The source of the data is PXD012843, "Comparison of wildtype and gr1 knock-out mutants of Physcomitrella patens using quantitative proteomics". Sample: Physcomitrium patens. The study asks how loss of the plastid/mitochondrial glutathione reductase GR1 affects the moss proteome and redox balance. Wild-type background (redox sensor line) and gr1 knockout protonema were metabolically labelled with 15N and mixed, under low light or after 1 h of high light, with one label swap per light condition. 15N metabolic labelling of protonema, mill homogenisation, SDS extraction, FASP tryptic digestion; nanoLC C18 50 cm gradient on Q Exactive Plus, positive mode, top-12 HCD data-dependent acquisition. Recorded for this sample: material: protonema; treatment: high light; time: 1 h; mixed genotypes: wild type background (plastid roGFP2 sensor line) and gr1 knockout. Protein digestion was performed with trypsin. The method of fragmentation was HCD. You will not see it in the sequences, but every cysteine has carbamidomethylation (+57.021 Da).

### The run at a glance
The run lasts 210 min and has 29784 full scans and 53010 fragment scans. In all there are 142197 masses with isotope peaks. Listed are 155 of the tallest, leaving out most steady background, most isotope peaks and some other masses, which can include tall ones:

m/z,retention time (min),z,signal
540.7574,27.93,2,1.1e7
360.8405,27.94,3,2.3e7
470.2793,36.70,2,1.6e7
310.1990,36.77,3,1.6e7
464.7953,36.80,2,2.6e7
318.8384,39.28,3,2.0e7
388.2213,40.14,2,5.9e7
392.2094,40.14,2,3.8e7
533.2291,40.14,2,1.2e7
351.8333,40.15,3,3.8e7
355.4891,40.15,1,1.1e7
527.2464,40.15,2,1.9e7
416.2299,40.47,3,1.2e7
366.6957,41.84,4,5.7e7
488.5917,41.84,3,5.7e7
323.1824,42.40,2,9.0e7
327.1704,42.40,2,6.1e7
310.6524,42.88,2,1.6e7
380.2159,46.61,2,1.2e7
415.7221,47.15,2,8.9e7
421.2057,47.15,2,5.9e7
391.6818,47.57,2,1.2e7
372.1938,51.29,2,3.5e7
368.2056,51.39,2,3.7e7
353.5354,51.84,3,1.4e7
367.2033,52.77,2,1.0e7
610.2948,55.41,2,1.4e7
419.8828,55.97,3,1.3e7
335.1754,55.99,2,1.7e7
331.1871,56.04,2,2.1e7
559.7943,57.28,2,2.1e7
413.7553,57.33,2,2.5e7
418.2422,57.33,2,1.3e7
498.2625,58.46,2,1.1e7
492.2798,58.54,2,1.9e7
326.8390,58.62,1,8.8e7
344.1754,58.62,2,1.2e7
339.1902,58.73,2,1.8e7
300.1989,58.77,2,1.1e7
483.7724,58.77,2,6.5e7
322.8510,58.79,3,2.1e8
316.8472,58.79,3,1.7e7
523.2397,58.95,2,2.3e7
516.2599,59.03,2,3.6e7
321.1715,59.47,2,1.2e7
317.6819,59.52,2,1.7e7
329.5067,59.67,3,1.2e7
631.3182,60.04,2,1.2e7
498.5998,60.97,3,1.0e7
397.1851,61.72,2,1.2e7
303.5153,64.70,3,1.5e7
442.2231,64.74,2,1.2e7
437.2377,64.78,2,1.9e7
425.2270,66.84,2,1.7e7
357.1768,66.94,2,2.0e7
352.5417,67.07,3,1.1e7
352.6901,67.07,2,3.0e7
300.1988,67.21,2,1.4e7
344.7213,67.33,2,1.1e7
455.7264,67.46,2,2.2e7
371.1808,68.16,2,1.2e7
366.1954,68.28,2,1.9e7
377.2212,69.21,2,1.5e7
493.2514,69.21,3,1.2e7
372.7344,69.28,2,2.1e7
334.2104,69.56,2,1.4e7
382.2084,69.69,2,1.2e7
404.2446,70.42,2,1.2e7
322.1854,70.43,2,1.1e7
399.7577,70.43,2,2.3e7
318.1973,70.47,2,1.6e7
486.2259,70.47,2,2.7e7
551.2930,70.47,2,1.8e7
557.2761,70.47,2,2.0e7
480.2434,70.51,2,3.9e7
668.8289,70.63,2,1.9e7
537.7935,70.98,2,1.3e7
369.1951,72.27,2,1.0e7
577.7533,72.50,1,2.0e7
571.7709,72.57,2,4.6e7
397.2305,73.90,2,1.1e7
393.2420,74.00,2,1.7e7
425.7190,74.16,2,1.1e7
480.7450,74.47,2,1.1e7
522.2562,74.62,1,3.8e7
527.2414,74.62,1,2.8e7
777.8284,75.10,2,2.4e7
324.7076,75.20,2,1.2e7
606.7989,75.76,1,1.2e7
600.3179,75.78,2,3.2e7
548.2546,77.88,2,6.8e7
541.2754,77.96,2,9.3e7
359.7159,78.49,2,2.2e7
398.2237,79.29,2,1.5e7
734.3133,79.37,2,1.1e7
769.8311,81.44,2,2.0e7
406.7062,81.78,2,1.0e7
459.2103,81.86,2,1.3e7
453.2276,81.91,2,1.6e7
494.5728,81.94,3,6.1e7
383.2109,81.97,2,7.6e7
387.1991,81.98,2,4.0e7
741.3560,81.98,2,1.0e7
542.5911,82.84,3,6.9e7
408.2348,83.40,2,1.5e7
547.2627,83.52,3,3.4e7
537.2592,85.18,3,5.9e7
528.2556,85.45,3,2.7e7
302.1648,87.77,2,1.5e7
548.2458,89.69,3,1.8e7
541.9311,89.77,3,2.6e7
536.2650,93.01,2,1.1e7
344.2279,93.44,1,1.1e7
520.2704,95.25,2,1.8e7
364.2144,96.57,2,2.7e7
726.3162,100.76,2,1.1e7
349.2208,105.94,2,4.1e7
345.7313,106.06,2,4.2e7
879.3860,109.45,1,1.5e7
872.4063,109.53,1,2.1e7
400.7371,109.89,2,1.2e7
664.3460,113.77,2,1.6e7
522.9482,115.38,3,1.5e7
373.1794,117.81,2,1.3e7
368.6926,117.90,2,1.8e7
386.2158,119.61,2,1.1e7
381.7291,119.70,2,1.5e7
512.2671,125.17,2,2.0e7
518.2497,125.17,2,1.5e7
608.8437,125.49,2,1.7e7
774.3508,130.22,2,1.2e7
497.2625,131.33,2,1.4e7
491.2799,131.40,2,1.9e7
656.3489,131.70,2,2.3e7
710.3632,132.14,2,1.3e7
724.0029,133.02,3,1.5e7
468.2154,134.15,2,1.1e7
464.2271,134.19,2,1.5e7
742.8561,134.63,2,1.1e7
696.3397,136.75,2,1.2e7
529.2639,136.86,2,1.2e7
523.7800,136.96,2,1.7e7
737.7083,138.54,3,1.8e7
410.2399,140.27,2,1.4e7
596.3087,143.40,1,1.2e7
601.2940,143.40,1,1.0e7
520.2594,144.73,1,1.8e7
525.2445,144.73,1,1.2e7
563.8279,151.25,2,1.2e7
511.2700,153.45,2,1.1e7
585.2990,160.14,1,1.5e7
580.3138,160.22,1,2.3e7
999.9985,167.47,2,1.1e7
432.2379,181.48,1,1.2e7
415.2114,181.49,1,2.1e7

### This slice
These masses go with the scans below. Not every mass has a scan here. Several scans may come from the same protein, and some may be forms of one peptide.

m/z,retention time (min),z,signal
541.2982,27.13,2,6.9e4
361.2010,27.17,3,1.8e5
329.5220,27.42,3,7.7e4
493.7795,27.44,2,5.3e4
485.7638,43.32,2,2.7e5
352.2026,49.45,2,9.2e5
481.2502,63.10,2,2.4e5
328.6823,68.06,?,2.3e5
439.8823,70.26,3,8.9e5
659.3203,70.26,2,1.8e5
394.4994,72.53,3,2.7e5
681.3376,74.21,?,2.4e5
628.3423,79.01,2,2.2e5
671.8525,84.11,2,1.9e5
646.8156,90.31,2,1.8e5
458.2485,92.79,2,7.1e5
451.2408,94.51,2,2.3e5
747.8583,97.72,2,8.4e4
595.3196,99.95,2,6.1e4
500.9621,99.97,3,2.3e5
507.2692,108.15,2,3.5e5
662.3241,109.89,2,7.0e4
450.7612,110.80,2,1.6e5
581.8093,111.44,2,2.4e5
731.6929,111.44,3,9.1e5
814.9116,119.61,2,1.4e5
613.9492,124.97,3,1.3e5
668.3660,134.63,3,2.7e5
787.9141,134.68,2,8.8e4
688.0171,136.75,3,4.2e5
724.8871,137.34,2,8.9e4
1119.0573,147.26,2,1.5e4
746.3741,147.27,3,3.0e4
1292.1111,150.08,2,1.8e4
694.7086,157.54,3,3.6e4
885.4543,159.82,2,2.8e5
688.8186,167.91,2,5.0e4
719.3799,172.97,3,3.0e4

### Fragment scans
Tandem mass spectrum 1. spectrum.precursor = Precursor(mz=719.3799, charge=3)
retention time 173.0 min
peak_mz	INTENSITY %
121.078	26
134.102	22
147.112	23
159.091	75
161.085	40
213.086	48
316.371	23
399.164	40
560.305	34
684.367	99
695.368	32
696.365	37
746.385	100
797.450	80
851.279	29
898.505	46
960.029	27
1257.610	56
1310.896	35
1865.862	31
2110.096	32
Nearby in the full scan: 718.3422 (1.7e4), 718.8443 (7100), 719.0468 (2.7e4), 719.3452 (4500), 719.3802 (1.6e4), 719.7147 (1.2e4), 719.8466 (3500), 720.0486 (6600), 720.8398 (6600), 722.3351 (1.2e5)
Possible peptides:
1) RDEVIALTPDWIWGEVQK as its M+1 isotope	0.90
Ion assignments: 147.112 y1 +K | 560.305 y5 | 746.385 y6 +W | 1257.610 y10 | 684.367 b6 | 797.450 b7 +L | 898.505 b8 +T | 696.365 b12-H2O++ | 213.086 PD internal | 399.164 PDW internal | 159.091 immonium W

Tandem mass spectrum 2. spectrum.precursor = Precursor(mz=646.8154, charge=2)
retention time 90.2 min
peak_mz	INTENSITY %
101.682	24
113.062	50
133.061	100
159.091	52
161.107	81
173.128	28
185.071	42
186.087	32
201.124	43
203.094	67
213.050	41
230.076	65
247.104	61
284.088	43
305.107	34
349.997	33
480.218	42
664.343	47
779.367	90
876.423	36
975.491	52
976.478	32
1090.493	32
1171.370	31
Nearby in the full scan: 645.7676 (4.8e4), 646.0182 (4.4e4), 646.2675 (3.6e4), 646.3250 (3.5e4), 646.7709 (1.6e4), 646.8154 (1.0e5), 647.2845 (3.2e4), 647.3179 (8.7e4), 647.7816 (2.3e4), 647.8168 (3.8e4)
Possible peptides: not identified

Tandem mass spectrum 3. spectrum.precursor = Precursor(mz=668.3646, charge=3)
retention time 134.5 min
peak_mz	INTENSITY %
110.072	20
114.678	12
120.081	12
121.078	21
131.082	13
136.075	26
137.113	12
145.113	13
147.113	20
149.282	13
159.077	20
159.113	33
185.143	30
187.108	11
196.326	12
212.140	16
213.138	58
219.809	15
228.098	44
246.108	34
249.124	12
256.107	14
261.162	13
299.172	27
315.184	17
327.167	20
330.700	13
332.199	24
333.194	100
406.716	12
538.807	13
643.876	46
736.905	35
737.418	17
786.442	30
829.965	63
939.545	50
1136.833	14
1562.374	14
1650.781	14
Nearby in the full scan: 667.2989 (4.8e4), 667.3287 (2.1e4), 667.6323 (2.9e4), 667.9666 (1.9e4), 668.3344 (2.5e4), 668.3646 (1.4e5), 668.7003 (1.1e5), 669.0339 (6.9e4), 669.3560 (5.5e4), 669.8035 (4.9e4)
Possible peptides:
1) TGSVSVGEPLHPDLPVGTIK	0.90
Ion assignments: 147.113 y1 +K | 939.545 y9 | 538.807 y10++ +H | 643.876 y12++ +PL | 736.905 y14++ +GE | 786.442 y15++ +V | 829.965 y16++ +S | 159.077 b2 +TG | 246.108 b3 +S | 228.098 b3-H2O | 327.167 b4-H2O | 131.082 a2 | 159.113 SV-CO internal | 187.108 SV internal | 110.072 immonium H

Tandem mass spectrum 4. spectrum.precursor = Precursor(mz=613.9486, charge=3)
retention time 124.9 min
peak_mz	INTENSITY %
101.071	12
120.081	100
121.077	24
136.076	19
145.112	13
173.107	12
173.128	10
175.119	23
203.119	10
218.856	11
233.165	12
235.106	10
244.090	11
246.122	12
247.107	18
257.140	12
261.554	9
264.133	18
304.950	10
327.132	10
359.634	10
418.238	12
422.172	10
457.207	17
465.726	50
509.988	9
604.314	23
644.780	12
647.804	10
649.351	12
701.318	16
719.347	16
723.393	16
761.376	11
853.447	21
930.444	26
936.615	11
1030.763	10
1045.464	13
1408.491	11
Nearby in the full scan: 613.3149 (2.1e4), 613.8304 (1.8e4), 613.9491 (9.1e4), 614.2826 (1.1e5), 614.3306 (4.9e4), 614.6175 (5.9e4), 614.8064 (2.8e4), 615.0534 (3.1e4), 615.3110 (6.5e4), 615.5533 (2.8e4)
Possible peptides:
1) QYFLNEDPNDWKDR	0.99
Ion assignments: 175.119 y1 +R | 418.238 y3 +KD | 604.314 y4 +W | 719.347 y5 +D | 930.444 y7 +PN | 465.726 y7++ | 1045.464 y8 +D | 644.780 y10++ +NE | 701.318 y11++ +L | 457.207 y7-NH3++ | 422.172 b3-NH3 | 101.071 a1 | 264.133 a2 | 244.090 NE internal | 327.132 DPN internal | 120.081 immonium F | 136.076 immonium Y

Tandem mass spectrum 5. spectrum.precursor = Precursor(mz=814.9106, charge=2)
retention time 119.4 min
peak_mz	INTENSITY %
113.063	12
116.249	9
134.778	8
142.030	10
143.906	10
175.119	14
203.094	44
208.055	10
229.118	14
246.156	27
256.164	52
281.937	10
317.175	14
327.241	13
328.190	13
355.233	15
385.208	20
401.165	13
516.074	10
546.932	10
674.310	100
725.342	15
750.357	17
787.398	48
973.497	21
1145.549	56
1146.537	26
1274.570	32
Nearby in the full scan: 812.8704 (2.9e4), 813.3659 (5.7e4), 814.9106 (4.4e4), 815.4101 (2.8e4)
Possible peptides:
1) VGVVEGDSVLPESDAR	0.99
Ion assignments: 175.119 y1 +R | 246.156 y2 +A | 674.310 y6 | 787.398 y7 +L | 973.497 y9 +SV | 1145.549 y11 +GD | 1274.570 y12 +E | 256.164 b3 +VGV | 355.233 b4 +V | 725.342 b8-H2O | 327.241 a4 | 229.118 VE internal | 385.208 GVVE internal | 401.165 VEGD internal

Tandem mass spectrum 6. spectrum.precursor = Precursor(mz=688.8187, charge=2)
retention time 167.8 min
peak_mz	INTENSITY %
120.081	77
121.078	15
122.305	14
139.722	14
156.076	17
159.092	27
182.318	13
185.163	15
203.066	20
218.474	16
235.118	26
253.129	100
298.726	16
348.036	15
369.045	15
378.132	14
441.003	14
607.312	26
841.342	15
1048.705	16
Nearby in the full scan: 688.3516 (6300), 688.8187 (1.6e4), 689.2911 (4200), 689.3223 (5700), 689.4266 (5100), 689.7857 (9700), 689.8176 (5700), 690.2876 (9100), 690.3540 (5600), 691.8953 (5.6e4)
Possible peptides:
1) SDFSWFGPSLPH	0.85
Ion assignments: 156.076 y1 +H | 253.129 y2 +P | 607.312 y6 | 203.066 b2 +SD | 235.118 y2-H2O | 120.081 immonium F | 159.092 immonium W

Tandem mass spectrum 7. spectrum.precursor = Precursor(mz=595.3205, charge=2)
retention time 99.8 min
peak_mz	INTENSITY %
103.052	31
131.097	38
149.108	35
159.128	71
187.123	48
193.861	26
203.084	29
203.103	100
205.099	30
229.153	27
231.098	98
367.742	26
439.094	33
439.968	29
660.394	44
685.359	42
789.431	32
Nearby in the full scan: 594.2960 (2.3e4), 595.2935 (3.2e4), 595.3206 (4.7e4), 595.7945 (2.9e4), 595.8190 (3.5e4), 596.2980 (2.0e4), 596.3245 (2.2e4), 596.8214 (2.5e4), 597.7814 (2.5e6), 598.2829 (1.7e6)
Possible peptides:
1) TEVAEGLTLEK	0.80
Ion assignments: 660.394 y6 | 789.431 y7 +E | 231.098 b2 +TE | 203.103 a2

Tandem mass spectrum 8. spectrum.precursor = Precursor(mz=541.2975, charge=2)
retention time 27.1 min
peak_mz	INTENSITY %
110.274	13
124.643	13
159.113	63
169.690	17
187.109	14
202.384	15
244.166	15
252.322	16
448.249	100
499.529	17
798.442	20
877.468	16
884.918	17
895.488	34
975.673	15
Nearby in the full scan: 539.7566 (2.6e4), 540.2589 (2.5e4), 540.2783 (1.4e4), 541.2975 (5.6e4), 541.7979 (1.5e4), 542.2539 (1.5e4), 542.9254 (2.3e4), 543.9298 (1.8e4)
Possible peptides:
1) SVPEEKPAPK	0.90
Ion assignments: 244.166 y2 +PK | 798.442 y7 | 895.488 y8 +P | 448.249 y8++ | 187.109 b2 +SV | 877.468 y8-H2O | 159.113 a2

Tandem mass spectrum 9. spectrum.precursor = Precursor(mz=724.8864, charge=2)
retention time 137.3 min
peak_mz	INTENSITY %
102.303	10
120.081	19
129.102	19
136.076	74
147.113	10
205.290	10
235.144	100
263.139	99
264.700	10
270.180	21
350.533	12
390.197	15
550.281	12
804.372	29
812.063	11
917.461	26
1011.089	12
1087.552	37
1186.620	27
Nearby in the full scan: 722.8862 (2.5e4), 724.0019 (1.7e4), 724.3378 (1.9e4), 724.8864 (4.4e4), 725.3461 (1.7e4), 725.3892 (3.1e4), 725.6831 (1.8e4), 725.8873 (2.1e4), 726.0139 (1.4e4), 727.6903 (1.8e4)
Possible peptides:
1) VYVGIIDEGLNEK	0.99
Ion assignments: 147.113 y1 +K | 390.197 y3 +NE | 804.372 y7 | 917.461 y8 +I | 1087.552 y10 +GI | 1186.620 y11 +V | 263.139 b2 +VY | 129.102 y1-H2O | 235.144 a2 | 270.180 VGI internal | 136.076 immonium Y

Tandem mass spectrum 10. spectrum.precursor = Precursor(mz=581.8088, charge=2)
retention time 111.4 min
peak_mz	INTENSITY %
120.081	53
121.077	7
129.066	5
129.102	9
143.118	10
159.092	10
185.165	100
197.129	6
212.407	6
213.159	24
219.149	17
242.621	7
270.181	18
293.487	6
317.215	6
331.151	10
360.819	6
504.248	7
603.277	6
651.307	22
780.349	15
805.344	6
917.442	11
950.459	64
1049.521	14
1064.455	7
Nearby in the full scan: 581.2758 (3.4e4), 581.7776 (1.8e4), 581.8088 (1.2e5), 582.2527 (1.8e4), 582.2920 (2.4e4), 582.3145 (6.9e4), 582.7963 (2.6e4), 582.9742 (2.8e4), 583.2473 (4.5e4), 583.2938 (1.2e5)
Possible peptides:
1) IVGLEFNNEK	0.99
Ion assignments: 504.248 y4 | 651.307 y5 +F | 780.349 y6 +E | 950.459 y8 +GL | 1049.521 y9 +V | 213.159 b2 +IV | 270.181 b3 +G | 129.102 y1-H2O | 185.165 a2 | 120.081 immonium F

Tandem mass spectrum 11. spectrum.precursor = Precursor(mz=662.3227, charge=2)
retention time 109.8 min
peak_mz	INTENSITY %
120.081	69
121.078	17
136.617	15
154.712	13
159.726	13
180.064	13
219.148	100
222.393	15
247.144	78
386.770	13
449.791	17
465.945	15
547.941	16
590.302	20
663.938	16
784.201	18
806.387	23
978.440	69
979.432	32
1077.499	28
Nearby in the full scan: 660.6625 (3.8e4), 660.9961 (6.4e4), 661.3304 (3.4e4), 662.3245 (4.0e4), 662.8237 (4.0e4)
Possible peptides:
1) VFVGDESGMINR	0.90
Ion assignments: 590.302 y5 | 806.387 y7 +ES | 978.440 y9 +GD | 1077.499 y10 +V | 247.144 b2 +VF | 219.148 a2 | 120.081 immonium F

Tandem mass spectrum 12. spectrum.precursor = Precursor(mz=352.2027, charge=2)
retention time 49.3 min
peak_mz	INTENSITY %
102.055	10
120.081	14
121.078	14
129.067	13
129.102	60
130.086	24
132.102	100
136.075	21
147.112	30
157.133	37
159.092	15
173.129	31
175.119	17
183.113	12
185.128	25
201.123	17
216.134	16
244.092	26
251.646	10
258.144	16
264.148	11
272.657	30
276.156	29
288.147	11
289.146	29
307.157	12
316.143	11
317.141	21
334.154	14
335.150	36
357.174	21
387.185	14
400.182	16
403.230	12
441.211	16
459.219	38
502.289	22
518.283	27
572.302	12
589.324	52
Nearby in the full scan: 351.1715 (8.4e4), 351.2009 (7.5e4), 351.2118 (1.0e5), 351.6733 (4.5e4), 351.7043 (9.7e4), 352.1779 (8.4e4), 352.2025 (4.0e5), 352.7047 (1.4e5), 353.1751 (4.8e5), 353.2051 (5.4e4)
Possible peptides:
1) TVGNSIL	0.85
Ion assignments: 132.102 y1 +L | 201.123 b2 +TV | 258.144 b3 +G | 459.219 b5 +NS | 572.302 b6 +I | 183.113 b2-H2O | 441.211 b5-H2O | 173.129 a2

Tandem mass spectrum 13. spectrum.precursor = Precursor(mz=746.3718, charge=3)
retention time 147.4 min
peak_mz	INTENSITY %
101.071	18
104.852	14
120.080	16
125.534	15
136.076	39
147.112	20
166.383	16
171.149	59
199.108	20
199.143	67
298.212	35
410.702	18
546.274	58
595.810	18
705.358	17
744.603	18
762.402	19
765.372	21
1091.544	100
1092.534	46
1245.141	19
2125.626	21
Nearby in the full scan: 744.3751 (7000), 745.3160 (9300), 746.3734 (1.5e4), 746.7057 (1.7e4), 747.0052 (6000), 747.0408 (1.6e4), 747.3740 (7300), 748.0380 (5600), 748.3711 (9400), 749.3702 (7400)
Possible peptides:
1) VVVIDDYQDVPTQSESALMK	0.90
Ion assignments: 147.112 y1 +K | 765.372 y7 | 1091.544 y10 +PTQ | 546.274 y10++ | 595.810 y11++ +V | 199.143 b2 +VV | 298.212 b3 +V | 171.149 a2 | 199.108 PT internal | 101.071 immonium Q | 136.076 immonium Y

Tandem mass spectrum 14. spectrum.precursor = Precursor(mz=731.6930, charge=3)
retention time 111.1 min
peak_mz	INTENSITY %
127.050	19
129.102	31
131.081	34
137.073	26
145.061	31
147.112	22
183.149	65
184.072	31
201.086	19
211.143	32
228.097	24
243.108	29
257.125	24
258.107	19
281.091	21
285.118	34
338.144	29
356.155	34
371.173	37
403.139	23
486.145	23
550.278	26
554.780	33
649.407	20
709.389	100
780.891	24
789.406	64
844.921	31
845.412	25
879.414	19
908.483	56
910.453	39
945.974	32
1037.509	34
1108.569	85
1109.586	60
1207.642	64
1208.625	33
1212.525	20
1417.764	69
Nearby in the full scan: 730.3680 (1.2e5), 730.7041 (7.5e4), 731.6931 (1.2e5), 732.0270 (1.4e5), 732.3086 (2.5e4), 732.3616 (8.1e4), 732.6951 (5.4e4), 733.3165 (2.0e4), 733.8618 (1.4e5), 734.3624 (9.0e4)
Possible peptides:
1) GSGTANQCPIVAEGSDKFNLK	0.99
Ion assignments: 147.112 y1 +K | 649.407 y5 | 908.483 y8 +GSD | 1037.509 y9 +E | 1108.569 y10 +A | 554.780 y10++ | 1207.642 y11 +V | 1417.764 y13 +PI | 709.389 y13++ | 789.406 y14++ +C | 910.453 y16++ +NQ | 945.974 y17++ +A | 145.061 b2 +GS | 129.102 y1-H2O | 780.891 y14-NH3++ | 844.921 y15-NH3++ | 127.050 b2-H2O | 184.072 b3-H2O | 285.118 b4-H2O | 356.155 b5-H2O | 183.149 PI-CO internal | 201.086 AE internal | 211.143 PI internal | 243.108 NQ internal | 258.107 AEG internal | 371.173 CPI internal | 403.139 NQC internal

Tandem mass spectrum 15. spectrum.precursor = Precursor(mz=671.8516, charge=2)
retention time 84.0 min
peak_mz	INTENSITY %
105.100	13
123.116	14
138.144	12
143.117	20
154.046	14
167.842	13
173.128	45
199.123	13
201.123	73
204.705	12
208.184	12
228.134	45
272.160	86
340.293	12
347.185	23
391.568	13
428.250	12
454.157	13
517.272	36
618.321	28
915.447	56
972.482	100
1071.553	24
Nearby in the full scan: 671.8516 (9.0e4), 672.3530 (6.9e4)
Possible peptides:
1) SLAVGPAETPGTSR	0.90
Ion assignments: 517.272 y5 | 618.321 y6 +T | 915.447 y9 +PAE | 972.482 y10 +G | 201.123 b2 +SL | 272.160 b3 +A | 428.250 b5 +VG | 173.128 a2 | 228.134 AVG internal

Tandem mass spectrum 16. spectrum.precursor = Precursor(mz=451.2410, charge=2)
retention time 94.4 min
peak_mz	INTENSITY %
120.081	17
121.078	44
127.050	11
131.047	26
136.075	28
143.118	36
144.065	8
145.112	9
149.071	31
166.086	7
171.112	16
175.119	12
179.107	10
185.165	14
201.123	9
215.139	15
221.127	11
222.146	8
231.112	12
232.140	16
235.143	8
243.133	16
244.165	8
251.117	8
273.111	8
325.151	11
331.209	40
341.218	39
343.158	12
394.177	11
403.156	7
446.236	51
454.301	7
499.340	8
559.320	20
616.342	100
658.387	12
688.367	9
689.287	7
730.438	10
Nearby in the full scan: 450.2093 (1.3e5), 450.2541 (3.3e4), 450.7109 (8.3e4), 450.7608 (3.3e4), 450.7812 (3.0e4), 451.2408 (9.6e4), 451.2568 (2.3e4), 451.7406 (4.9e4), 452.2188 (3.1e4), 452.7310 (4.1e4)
Possible peptides:
1) GDLGIDVGR	0.99
Ion assignments: 175.119 y1 +R | 232.140 y2 +G | 331.209 y3 +V | 446.236 y4 +D | 559.320 y5 +I | 616.342 y6 +G | 343.158 b4 | 325.151 b4-H2O

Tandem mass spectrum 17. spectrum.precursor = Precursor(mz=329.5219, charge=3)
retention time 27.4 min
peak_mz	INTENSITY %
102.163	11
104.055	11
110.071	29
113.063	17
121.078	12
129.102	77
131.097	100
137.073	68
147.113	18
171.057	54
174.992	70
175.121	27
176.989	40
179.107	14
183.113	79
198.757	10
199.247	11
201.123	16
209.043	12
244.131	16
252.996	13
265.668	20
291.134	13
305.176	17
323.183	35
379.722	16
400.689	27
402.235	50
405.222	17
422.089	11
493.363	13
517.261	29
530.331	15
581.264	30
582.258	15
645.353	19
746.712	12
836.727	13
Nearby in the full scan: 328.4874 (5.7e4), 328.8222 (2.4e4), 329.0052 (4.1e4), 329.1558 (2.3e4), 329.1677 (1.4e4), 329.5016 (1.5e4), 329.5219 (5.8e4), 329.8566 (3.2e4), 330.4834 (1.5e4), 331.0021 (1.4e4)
Possible peptides:
1) EVIDKPASK	0.99
Ion assignments: 147.113 y1 +K | 305.176 y3 +AS | 402.235 y4 +P | 530.331 y5 +K | 265.668 y5++ | 645.353 y6 +D | 323.183 y6++ | 379.722 y7++ +I | 129.102 y1-H2O | 201.123 a2

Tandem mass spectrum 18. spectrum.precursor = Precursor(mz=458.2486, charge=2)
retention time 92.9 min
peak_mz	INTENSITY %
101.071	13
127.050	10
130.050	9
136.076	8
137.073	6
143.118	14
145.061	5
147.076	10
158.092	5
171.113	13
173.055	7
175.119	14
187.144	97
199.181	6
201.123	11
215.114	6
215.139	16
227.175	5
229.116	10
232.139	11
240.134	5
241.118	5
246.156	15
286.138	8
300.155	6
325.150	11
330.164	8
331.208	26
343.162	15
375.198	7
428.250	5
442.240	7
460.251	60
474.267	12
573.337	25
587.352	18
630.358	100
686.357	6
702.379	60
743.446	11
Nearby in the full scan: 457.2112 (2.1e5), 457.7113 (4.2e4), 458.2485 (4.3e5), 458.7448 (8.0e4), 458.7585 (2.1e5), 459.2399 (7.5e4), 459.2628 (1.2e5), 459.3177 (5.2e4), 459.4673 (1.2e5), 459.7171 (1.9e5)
Possible peptides:
1) GDLGIEVGR	0.99
Ion assignments: 175.119 y1 +R | 232.139 y2 +G | 331.208 y3 +V | 460.251 y4 +E | 573.337 y5 +I | 630.358 y6 +G | 743.446 y7 +L | 173.055 b2 +GD | 286.138 b3 +L | 343.162 b4 +G | 158.092 y1-NH3 | 215.114 y2-NH3 | 442.240 y4-H2O | 325.150 b4-H2O | 145.061 a2 | 143.118 LG-CO internal | 171.113 LG internal | 201.123 DL-CO internal | 229.116 DL internal | 300.155 GIE internal

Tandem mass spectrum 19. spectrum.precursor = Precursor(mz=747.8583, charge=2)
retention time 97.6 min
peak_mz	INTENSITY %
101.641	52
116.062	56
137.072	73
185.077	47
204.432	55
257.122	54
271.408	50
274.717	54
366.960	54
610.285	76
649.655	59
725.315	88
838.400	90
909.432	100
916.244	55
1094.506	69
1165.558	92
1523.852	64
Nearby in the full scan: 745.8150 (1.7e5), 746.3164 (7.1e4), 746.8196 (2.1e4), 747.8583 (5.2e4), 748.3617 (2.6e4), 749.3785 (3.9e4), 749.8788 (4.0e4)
Possible peptides:
1) LSEAGQAIDGGDFSK	0.90
Ion assignments: 610.285 y6 | 725.315 y7 +D | 838.400 y8 +I | 909.432 y9 +A | 1094.506 y11 +GQ | 1165.558 y12 +A

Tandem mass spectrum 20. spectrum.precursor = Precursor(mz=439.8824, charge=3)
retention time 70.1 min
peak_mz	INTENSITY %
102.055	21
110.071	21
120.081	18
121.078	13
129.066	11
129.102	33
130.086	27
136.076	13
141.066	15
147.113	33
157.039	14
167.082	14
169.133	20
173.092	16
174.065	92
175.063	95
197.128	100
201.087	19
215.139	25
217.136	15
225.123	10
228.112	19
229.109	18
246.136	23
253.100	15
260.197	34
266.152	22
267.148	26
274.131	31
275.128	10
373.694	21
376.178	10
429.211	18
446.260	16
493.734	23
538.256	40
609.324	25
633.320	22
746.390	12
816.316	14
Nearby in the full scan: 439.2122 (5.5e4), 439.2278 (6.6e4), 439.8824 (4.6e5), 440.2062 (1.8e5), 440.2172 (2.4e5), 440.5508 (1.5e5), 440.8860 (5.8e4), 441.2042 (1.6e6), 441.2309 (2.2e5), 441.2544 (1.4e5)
Possible peptides:
1) ELAEEHYGELK	0.99
Ion assignments: 147.113 y1 +K | 260.197 y2 +L | 446.260 y4 +GE | 609.324 y5 +Y | 373.694 y6++ +H | 538.256 y9++ +AEE | 129.102 y1-H2O | 130.086 y1-NH3 | 429.211 y7-H2O++ | 493.734 y8-H2O++ | 225.123 b2-H2O | 102.055 a1 | 215.139 a2 | 110.071 immonium H | 136.076 immonium Y

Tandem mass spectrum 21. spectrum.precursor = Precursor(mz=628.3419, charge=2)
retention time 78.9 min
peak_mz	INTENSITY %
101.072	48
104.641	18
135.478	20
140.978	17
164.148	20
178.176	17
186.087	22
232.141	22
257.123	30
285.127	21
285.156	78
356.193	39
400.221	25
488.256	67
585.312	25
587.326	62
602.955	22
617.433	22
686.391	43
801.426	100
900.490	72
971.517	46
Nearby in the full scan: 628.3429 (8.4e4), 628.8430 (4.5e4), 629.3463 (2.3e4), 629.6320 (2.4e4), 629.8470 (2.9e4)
Possible peptides:
1) VGQAVDVVGQAGR	0.90
Ion assignments: 232.141 y2 +GR | 488.256 y5 +GQA | 587.326 y6 +V | 686.391 y7 +V | 801.426 y8 +D | 900.490 y9 +V | 971.517 y10 +A | 285.156 b3 +VGQ | 356.193 b4 +A | 186.087 GQ internal | 257.123 GQA internal | 101.072 immonium Q

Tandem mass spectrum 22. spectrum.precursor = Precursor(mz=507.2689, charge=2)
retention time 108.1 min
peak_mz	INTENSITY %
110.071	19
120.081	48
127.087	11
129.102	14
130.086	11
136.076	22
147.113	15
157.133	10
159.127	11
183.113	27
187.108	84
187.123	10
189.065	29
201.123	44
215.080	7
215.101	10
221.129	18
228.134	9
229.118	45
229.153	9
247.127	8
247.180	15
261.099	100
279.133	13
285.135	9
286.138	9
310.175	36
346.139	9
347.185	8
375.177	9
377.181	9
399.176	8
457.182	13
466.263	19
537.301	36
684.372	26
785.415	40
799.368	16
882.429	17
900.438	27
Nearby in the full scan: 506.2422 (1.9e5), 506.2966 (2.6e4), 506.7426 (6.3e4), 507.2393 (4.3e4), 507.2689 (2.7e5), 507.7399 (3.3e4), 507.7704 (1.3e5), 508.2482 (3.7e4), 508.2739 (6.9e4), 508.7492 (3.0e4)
Possible peptides:
1) LDTFAGVYK	0.99
Ion assignments: 147.113 y1 +K | 310.175 y2 +Y | 466.263 y4 +GV | 537.301 y5 +A | 684.372 y6 +F | 785.415 y7 +T | 900.438 y8 +D | 229.118 b2 +LD | 129.102 y1-H2O | 130.086 y1-NH3 | 882.429 y8-H2O | 201.123 a2 | 228.134 AGV internal | 377.181 TFAG internal | 120.081 immonium F | 136.076 immonium Y

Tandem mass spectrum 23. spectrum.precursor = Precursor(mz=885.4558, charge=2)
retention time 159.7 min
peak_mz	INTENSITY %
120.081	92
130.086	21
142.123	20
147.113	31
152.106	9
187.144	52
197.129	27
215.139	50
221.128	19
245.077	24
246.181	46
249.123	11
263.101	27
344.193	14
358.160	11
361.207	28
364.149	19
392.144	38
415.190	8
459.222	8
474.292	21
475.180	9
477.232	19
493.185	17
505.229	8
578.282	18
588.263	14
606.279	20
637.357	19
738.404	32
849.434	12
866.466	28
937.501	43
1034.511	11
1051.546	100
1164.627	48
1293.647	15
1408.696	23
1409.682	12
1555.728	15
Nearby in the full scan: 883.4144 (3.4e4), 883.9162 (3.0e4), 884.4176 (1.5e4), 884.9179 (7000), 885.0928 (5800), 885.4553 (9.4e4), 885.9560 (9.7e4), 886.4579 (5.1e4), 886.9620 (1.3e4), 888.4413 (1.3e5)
Possible peptides:
1) LTFDEINAQTYLDVK	0.99
Ion assignments: 147.113 y1 +K | 246.181 y2 +V | 361.207 y3 +D | 474.292 y4 +L | 637.357 y5 +Y | 738.404 y6 +T | 866.466 y7 +Q | 937.501 y8 +A | 1051.546 y9 +N | 1164.627 y10 +I | 1293.647 y11 +E | 1408.696 y12 +D | 215.139 b2 +LT | 477.232 b4 +FD | 606.279 b5 +E | 1409.682 b12 | 130.086 y1-NH3 | 849.434 y7-NH3 | 1034.511 y9-NH3 | 197.129 b2-H2O | 344.193 b3-H2O | 459.222 b4-H2O | 588.263 b5-H2O | 187.144 a2 | 578.282 a5 | 221.128 TF-CO internal | 245.077 DE internal | 249.123 TF internal | 263.101 FD internal | 358.160 DEI internal | 364.149 TFD internal | 392.144 FDE internal | 415.190 NAQT internal | 505.229 FDEI internal | 120.081 immonium F

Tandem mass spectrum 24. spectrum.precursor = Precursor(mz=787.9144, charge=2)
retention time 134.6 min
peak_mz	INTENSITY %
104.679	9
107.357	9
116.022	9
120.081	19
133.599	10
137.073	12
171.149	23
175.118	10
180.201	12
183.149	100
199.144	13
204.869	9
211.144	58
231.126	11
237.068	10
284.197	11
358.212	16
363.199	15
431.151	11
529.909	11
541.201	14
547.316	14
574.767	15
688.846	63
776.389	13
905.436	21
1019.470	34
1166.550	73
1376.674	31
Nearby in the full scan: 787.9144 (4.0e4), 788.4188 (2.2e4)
Possible peptides:
1) VVPIFNENDAISTR	0.99
Ion assignments: 175.118 y1 +R | 363.199 y3 +ST | 547.316 y5 +AI | 776.389 y7 +ND | 905.436 y8 +E | 1019.470 y9 +N | 1166.550 y10 +F | 1376.674 y12 +PI | 688.846 y12++ | 199.144 b2 +VV | 574.767 y10-H2O++ | 171.149 a2 | 183.149 PI-CO internal | 211.144 PI internal | 358.212 PIF internal | 120.081 immonium F

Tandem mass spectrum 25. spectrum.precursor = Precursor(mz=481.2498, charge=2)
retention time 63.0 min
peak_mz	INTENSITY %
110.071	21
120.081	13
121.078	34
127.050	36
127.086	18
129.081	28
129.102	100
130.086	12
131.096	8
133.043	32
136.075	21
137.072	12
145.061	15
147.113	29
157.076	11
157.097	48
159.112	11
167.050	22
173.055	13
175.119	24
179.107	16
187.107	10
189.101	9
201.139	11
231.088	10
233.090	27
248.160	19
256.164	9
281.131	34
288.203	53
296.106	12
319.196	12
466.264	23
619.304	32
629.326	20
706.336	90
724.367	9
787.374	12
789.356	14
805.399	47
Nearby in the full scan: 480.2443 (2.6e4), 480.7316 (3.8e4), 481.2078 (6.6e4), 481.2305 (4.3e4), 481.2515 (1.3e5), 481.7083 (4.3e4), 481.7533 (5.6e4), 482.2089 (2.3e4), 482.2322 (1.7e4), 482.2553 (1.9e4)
Possible peptides:
1) GVVSSEDLR	0.99
Ion assignments: 175.119 y1 +R | 288.203 y2 +L | 619.304 y5 +SED | 706.336 y6 +S | 805.399 y7 +V | 157.097 b2 +GV | 256.164 b3 +V | 129.102 a2 | 159.112 VS-CO internal | 187.107 VS internal

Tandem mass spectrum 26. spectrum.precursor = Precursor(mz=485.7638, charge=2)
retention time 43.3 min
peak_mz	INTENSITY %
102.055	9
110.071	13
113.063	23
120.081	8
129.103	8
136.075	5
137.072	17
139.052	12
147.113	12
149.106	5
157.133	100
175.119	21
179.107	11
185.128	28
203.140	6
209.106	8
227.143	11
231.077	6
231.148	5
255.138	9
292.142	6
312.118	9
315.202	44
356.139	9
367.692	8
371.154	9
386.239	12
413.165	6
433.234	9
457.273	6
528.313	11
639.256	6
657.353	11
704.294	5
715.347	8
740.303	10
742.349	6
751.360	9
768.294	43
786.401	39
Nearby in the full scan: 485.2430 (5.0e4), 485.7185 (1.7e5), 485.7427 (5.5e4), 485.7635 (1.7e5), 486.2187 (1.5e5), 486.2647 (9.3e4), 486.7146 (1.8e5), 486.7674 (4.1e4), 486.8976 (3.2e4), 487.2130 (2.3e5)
Possible peptides:
1) AIEEAAAPAK	0.99
Ion assignments: 147.113 y1 +K | 315.202 y3 +PA | 386.239 y4 +A | 457.273 y5 +A | 528.313 y6 +A | 657.353 y7 +E | 786.401 y8 +E | 185.128 b2 +AI | 129.103 y1-H2O | 157.133 a2 | 102.055 immonium E

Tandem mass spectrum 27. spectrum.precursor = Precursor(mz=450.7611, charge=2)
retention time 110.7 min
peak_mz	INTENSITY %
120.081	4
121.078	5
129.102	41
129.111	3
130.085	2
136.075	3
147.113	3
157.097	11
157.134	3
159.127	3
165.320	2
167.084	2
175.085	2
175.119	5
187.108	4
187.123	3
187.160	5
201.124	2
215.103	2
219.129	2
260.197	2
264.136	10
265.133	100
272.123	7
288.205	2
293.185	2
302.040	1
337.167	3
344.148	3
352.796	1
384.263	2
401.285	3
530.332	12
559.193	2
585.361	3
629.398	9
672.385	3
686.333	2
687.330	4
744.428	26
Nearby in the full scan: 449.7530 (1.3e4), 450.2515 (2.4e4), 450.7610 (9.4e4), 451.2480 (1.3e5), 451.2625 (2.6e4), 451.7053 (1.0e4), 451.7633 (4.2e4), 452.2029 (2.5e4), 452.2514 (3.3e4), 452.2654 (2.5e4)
Possible peptides:
1) GVDVELIR	0.99
Ion assignments: 175.119 y1 +R | 288.205 y2 +I | 401.285 y3 +L | 530.332 y4 +E | 629.398 y5 +V | 744.428 y6 +D | 157.097 b2 +GV | 272.123 b3 +D | 384.263 y3-NH3 | 129.102 a2

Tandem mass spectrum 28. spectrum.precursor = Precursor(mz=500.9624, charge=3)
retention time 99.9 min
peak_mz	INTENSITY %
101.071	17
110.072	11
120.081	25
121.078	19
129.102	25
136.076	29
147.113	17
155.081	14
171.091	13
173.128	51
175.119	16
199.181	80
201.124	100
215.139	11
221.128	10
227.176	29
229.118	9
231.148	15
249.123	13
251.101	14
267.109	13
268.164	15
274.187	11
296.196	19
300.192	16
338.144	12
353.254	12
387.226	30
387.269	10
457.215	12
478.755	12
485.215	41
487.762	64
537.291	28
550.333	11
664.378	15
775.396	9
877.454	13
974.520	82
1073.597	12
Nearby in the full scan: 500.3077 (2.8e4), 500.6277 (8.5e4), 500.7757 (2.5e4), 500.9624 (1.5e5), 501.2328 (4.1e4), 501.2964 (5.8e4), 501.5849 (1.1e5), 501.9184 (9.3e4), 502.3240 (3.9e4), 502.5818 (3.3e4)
Possible peptides:
1) ILTVVPGTDESIKK as its M+1 isotope	0.85
Ion assignments: 147.113 y1 +K | 877.454 y8 | 974.520 y9 +P | 487.762 y9++ | 1073.597 y10 +V | 537.291 y10++ | 227.176 b2 +IL | 129.102 y1-H2O | 478.755 y9-H2O++ | 199.181 a2 | 296.196 VVP internal | 300.192 TVV internal

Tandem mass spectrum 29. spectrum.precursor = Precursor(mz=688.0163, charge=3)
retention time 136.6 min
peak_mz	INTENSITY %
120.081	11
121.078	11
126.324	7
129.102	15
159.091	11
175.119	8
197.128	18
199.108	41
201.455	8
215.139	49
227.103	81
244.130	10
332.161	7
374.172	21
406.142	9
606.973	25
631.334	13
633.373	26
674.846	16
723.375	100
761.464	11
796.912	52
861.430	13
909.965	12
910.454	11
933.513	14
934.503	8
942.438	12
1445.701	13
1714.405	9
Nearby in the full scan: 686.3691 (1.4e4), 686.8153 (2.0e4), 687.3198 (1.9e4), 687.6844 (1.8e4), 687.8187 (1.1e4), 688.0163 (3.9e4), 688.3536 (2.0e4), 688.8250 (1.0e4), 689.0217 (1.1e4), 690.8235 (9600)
Possible peptides:
1) ELPEFPSEQAGDKPITFR as its M+1 isotope	0.99
Ion assignments: 175.119 y1 +R | 633.373 y5 | 761.464 y6 +K | 933.513 y8 +GD | 631.334 y11++ +EQA | 674.846 y12++ +S | 723.375 y13++ +P | 796.912 y14++ +F | 861.430 y15++ +E | 909.965 y16++ +P | 606.973 y16+++ | 215.139 a2 | 199.108 PE-CO internal | 227.103 PE internal | 244.130 DK internal | 332.161 FPS internal | 374.172 PEF internal | 120.081 immonium F

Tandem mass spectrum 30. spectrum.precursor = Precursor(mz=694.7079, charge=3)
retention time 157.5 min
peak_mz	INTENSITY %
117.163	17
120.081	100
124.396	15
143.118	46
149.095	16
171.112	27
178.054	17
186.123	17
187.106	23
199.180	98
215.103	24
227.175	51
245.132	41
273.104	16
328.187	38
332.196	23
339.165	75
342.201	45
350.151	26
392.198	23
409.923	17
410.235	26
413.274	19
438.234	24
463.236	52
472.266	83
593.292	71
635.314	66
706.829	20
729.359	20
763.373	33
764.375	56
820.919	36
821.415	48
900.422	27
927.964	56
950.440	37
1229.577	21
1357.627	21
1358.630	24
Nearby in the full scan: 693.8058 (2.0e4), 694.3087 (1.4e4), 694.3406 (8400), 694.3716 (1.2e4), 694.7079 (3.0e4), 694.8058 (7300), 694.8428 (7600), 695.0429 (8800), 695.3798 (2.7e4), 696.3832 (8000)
Possible peptides:
1) LIDVLAVQDITHQPFSER as its M+1 isotope	0.99
Ion assignments: 635.314 y5 | 763.373 y6 +Q | 900.422 y7 +H | 1229.577 y10 +DIT | 1357.627 y11 +Q | 764.375 y13++ +AV | 820.919 y14++ +L | 927.964 y16++ +DV | 227.175 b2 +LI | 342.201 b3 +D | 199.180 a2 | 143.118 AV-CO internal | 171.112 AV internal | 187.106 DV-CO internal | 215.103 DV internal | 328.187 IDV internal | 120.081 immonium F | 821.415 y14++ 13C | 1358.630 y11 13C

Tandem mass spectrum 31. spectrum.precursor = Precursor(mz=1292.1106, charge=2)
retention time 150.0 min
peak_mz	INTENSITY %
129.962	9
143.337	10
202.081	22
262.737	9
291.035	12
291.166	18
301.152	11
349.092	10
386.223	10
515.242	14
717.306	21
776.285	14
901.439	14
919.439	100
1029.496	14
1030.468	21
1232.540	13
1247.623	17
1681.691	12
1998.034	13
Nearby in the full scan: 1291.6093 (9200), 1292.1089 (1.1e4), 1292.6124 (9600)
Possible peptides:
1) SNVETGEIAGTFESIQPSDTDLGSK as its M+1 isotope	0.90
Ion assignments: 291.166 y3 +GSK | 919.439 y9 | 1247.623 y12 +SIQ | 202.081 b2 +SN | 301.152 b3 +V | 717.306 b7 | 901.439 b9 +IA | 1029.496 y10-H2O | 1030.468 y10-NH3

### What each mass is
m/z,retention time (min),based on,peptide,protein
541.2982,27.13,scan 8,SVPEEKPAPK,Selenoprotein H (A0A2K1KHF0)
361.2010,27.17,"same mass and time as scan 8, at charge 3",SVPEEKPAPK,Selenoprotein H (A0A2K1KHF0)
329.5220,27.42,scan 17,EVIDKPASK,Selenoprotein H (A0A2K1KHF0)
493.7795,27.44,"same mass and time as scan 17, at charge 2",EVIDKPASK,Selenoprotein H (A0A2K1KHF0)
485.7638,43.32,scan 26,AIEEAAAPAK,ACT domain-containing protein (A0A2K1IM05)
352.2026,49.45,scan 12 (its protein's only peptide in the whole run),TVGNSIL,Uncharacterized protein (A9RAY8) (rests on one peptide)
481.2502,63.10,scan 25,GVVSSEDLR,MI domain-containing protein (A0A2K1J4G9)
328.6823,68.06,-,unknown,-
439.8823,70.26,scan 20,ELAEEHYGELK,Nucleoside diphosphate kinase (A0A2K1JLK6)
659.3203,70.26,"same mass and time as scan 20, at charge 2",ELAEEHYGELK,Nucleoside diphosphate kinase (A0A2K1JLK6)
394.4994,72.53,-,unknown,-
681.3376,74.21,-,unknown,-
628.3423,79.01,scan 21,VGQAVDVVGQAGR,-
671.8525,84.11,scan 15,SLAVGPAETPGTSR,ACT domain-containing protein (A0A2K1IM05)
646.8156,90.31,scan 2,unknown,-
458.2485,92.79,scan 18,GDLGIEVGR,Nucleoside diphosphate kinase (A0A2K1JLK6)
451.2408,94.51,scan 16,GDLGIDVGR,a variant or close relative of Nucleoside diphosphate kinase (A0A2K1JLK6)
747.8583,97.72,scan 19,LSEAGQAIDGGDFSK,Maintenance of Photosystem II under High light 2 C-terminal domain-containing protein (A0A2K1IFU5)
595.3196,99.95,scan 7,TEVAEGLTLEK (uncertain),"Delta-1-pyrroline-5-carboxylate synthase (A0A7I4D605), if the peptide is right"
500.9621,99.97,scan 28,ILTVVPGTDESIKK as its M+1 isotope,ACT domain-containing protein (A0A2K1IM05)
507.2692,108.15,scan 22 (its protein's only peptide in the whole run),LDTFAGVYK,40S ribosomal protein S7 (A9SXW3) (rests on one peptide)
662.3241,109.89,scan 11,VFVGDESGMINR,ACT domain-containing protein (A0A2K1IM05)
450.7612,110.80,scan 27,GVDVELIR,uracil phosphoribosyltransferase (A0A2K1K4D0)
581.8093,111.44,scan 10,IVGLEFNNEK,Reverse transcriptase domain-containing protein (A0A7I4DFT0)
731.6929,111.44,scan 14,GSGTANQCPIVAEGSDKFNLK,33 kDa subunit of oxygen evolving system of photosystem II (A0A2K1JMQ6)
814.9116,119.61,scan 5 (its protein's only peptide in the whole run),VGVVEGDSVLPESDAR,Ribophorin II (A0A7I4EE22) (rests on one peptide)
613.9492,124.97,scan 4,QYFLNEDPNDWKDR,Reverse transcriptase domain-containing protein (A0A7I4DFT0)
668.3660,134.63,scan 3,TGSVSVGEPLHPDLPVGTIK,Reverse transcriptase domain-containing protein (A0A7I4DFT0)
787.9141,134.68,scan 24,VVPIFNENDAISTR,Delta-1-pyrroline-5-carboxylate synthase (A0A7I4D605)
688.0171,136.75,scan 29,ELPEFPSEQAGDKPITFR as its M+1 isotope,MI domain-containing protein (A0A2K1J4G9)
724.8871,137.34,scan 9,VYVGIIDEGLNEK,uracil phosphoribosyltransferase (A0A2K1K4D0)
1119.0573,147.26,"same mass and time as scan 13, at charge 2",VVVIDDYQDVPTQSESALMK,Uncharacterized protein (A9TQ45)
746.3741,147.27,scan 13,VVVIDDYQDVPTQSESALMK,Uncharacterized protein (A9TQ45)
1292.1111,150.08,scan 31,SNVETGEIAGTFESIQPSDTDLGSK as its M+1 isotope,33 kDa subunit of oxygen evolving system of photosystem II (A0A2K1JMQ6)
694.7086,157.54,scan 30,LIDVLAVQDITHQPFSER as its M+1 isotope,ACT domain-containing protein (A0A2K1IM05)
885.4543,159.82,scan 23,LTFDEINAQTYLDVK,33 kDa subunit of oxygen evolving system of photosystem II (A0A2K1JMQ6)
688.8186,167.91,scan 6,SDFSWFGPSLPH,Reverse transcriptase domain-containing protein (A0A7I4DFT0)
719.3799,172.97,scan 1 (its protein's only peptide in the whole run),RDEVIALTPDWIWGEVQK as its M+1 isotope,Protein DETOXIFICATION (A9T8F7) (rests on one peptide)

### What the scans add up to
- Scans 3, 4, 6 and 10: 4 peptides of Reverse transcriptase domain-containing protein (LOC112279901, A0A7I4DFT0). These scans cover residues 371-384, 465-476 and 583-612 of its 908 residues.
- Scans 8 and 17: 2 peptides of Selenoprotein H (LOC112283891, A0A2K1KHF0). These scans cover residues 63-71 and 92-101 of its 450 residues.
- Scans 9 and 27: 2 peptides of uracil phosphoribosyltransferase (LOC112286473, A0A2K1K4D0). These scans cover residues 237-244 and 267-279 of its 297 residues.
- Scans 11, 15, 26, 28 and 30: 5 peptides of ACT domain-containing protein (LOC112275206, A0A2K1IM05). These scans cover residues 56-65, 85-96, 348-375 and 383-400 of its 492 residues.
- Scans 14, 23 and 31: 3 peptides of 33 kDa subunit of oxygen evolving system of photosystem II (LOC112290635, A0A2K1JMQ6). These scans cover residues 87-122 and 286-310 of its 326 residues.
- Scans 16, 18 and 20: 3 peptides of Nucleoside diphosphate kinase (PHYPA_017259, A0A2K1JLK6) or of its close relatives.
- Scans 25 and 29: 2 peptides of MI domain-containing protein (LOC112294551, A0A2K1J4G9). These scans cover residues 308-325 and 754-762 of its 863 residues.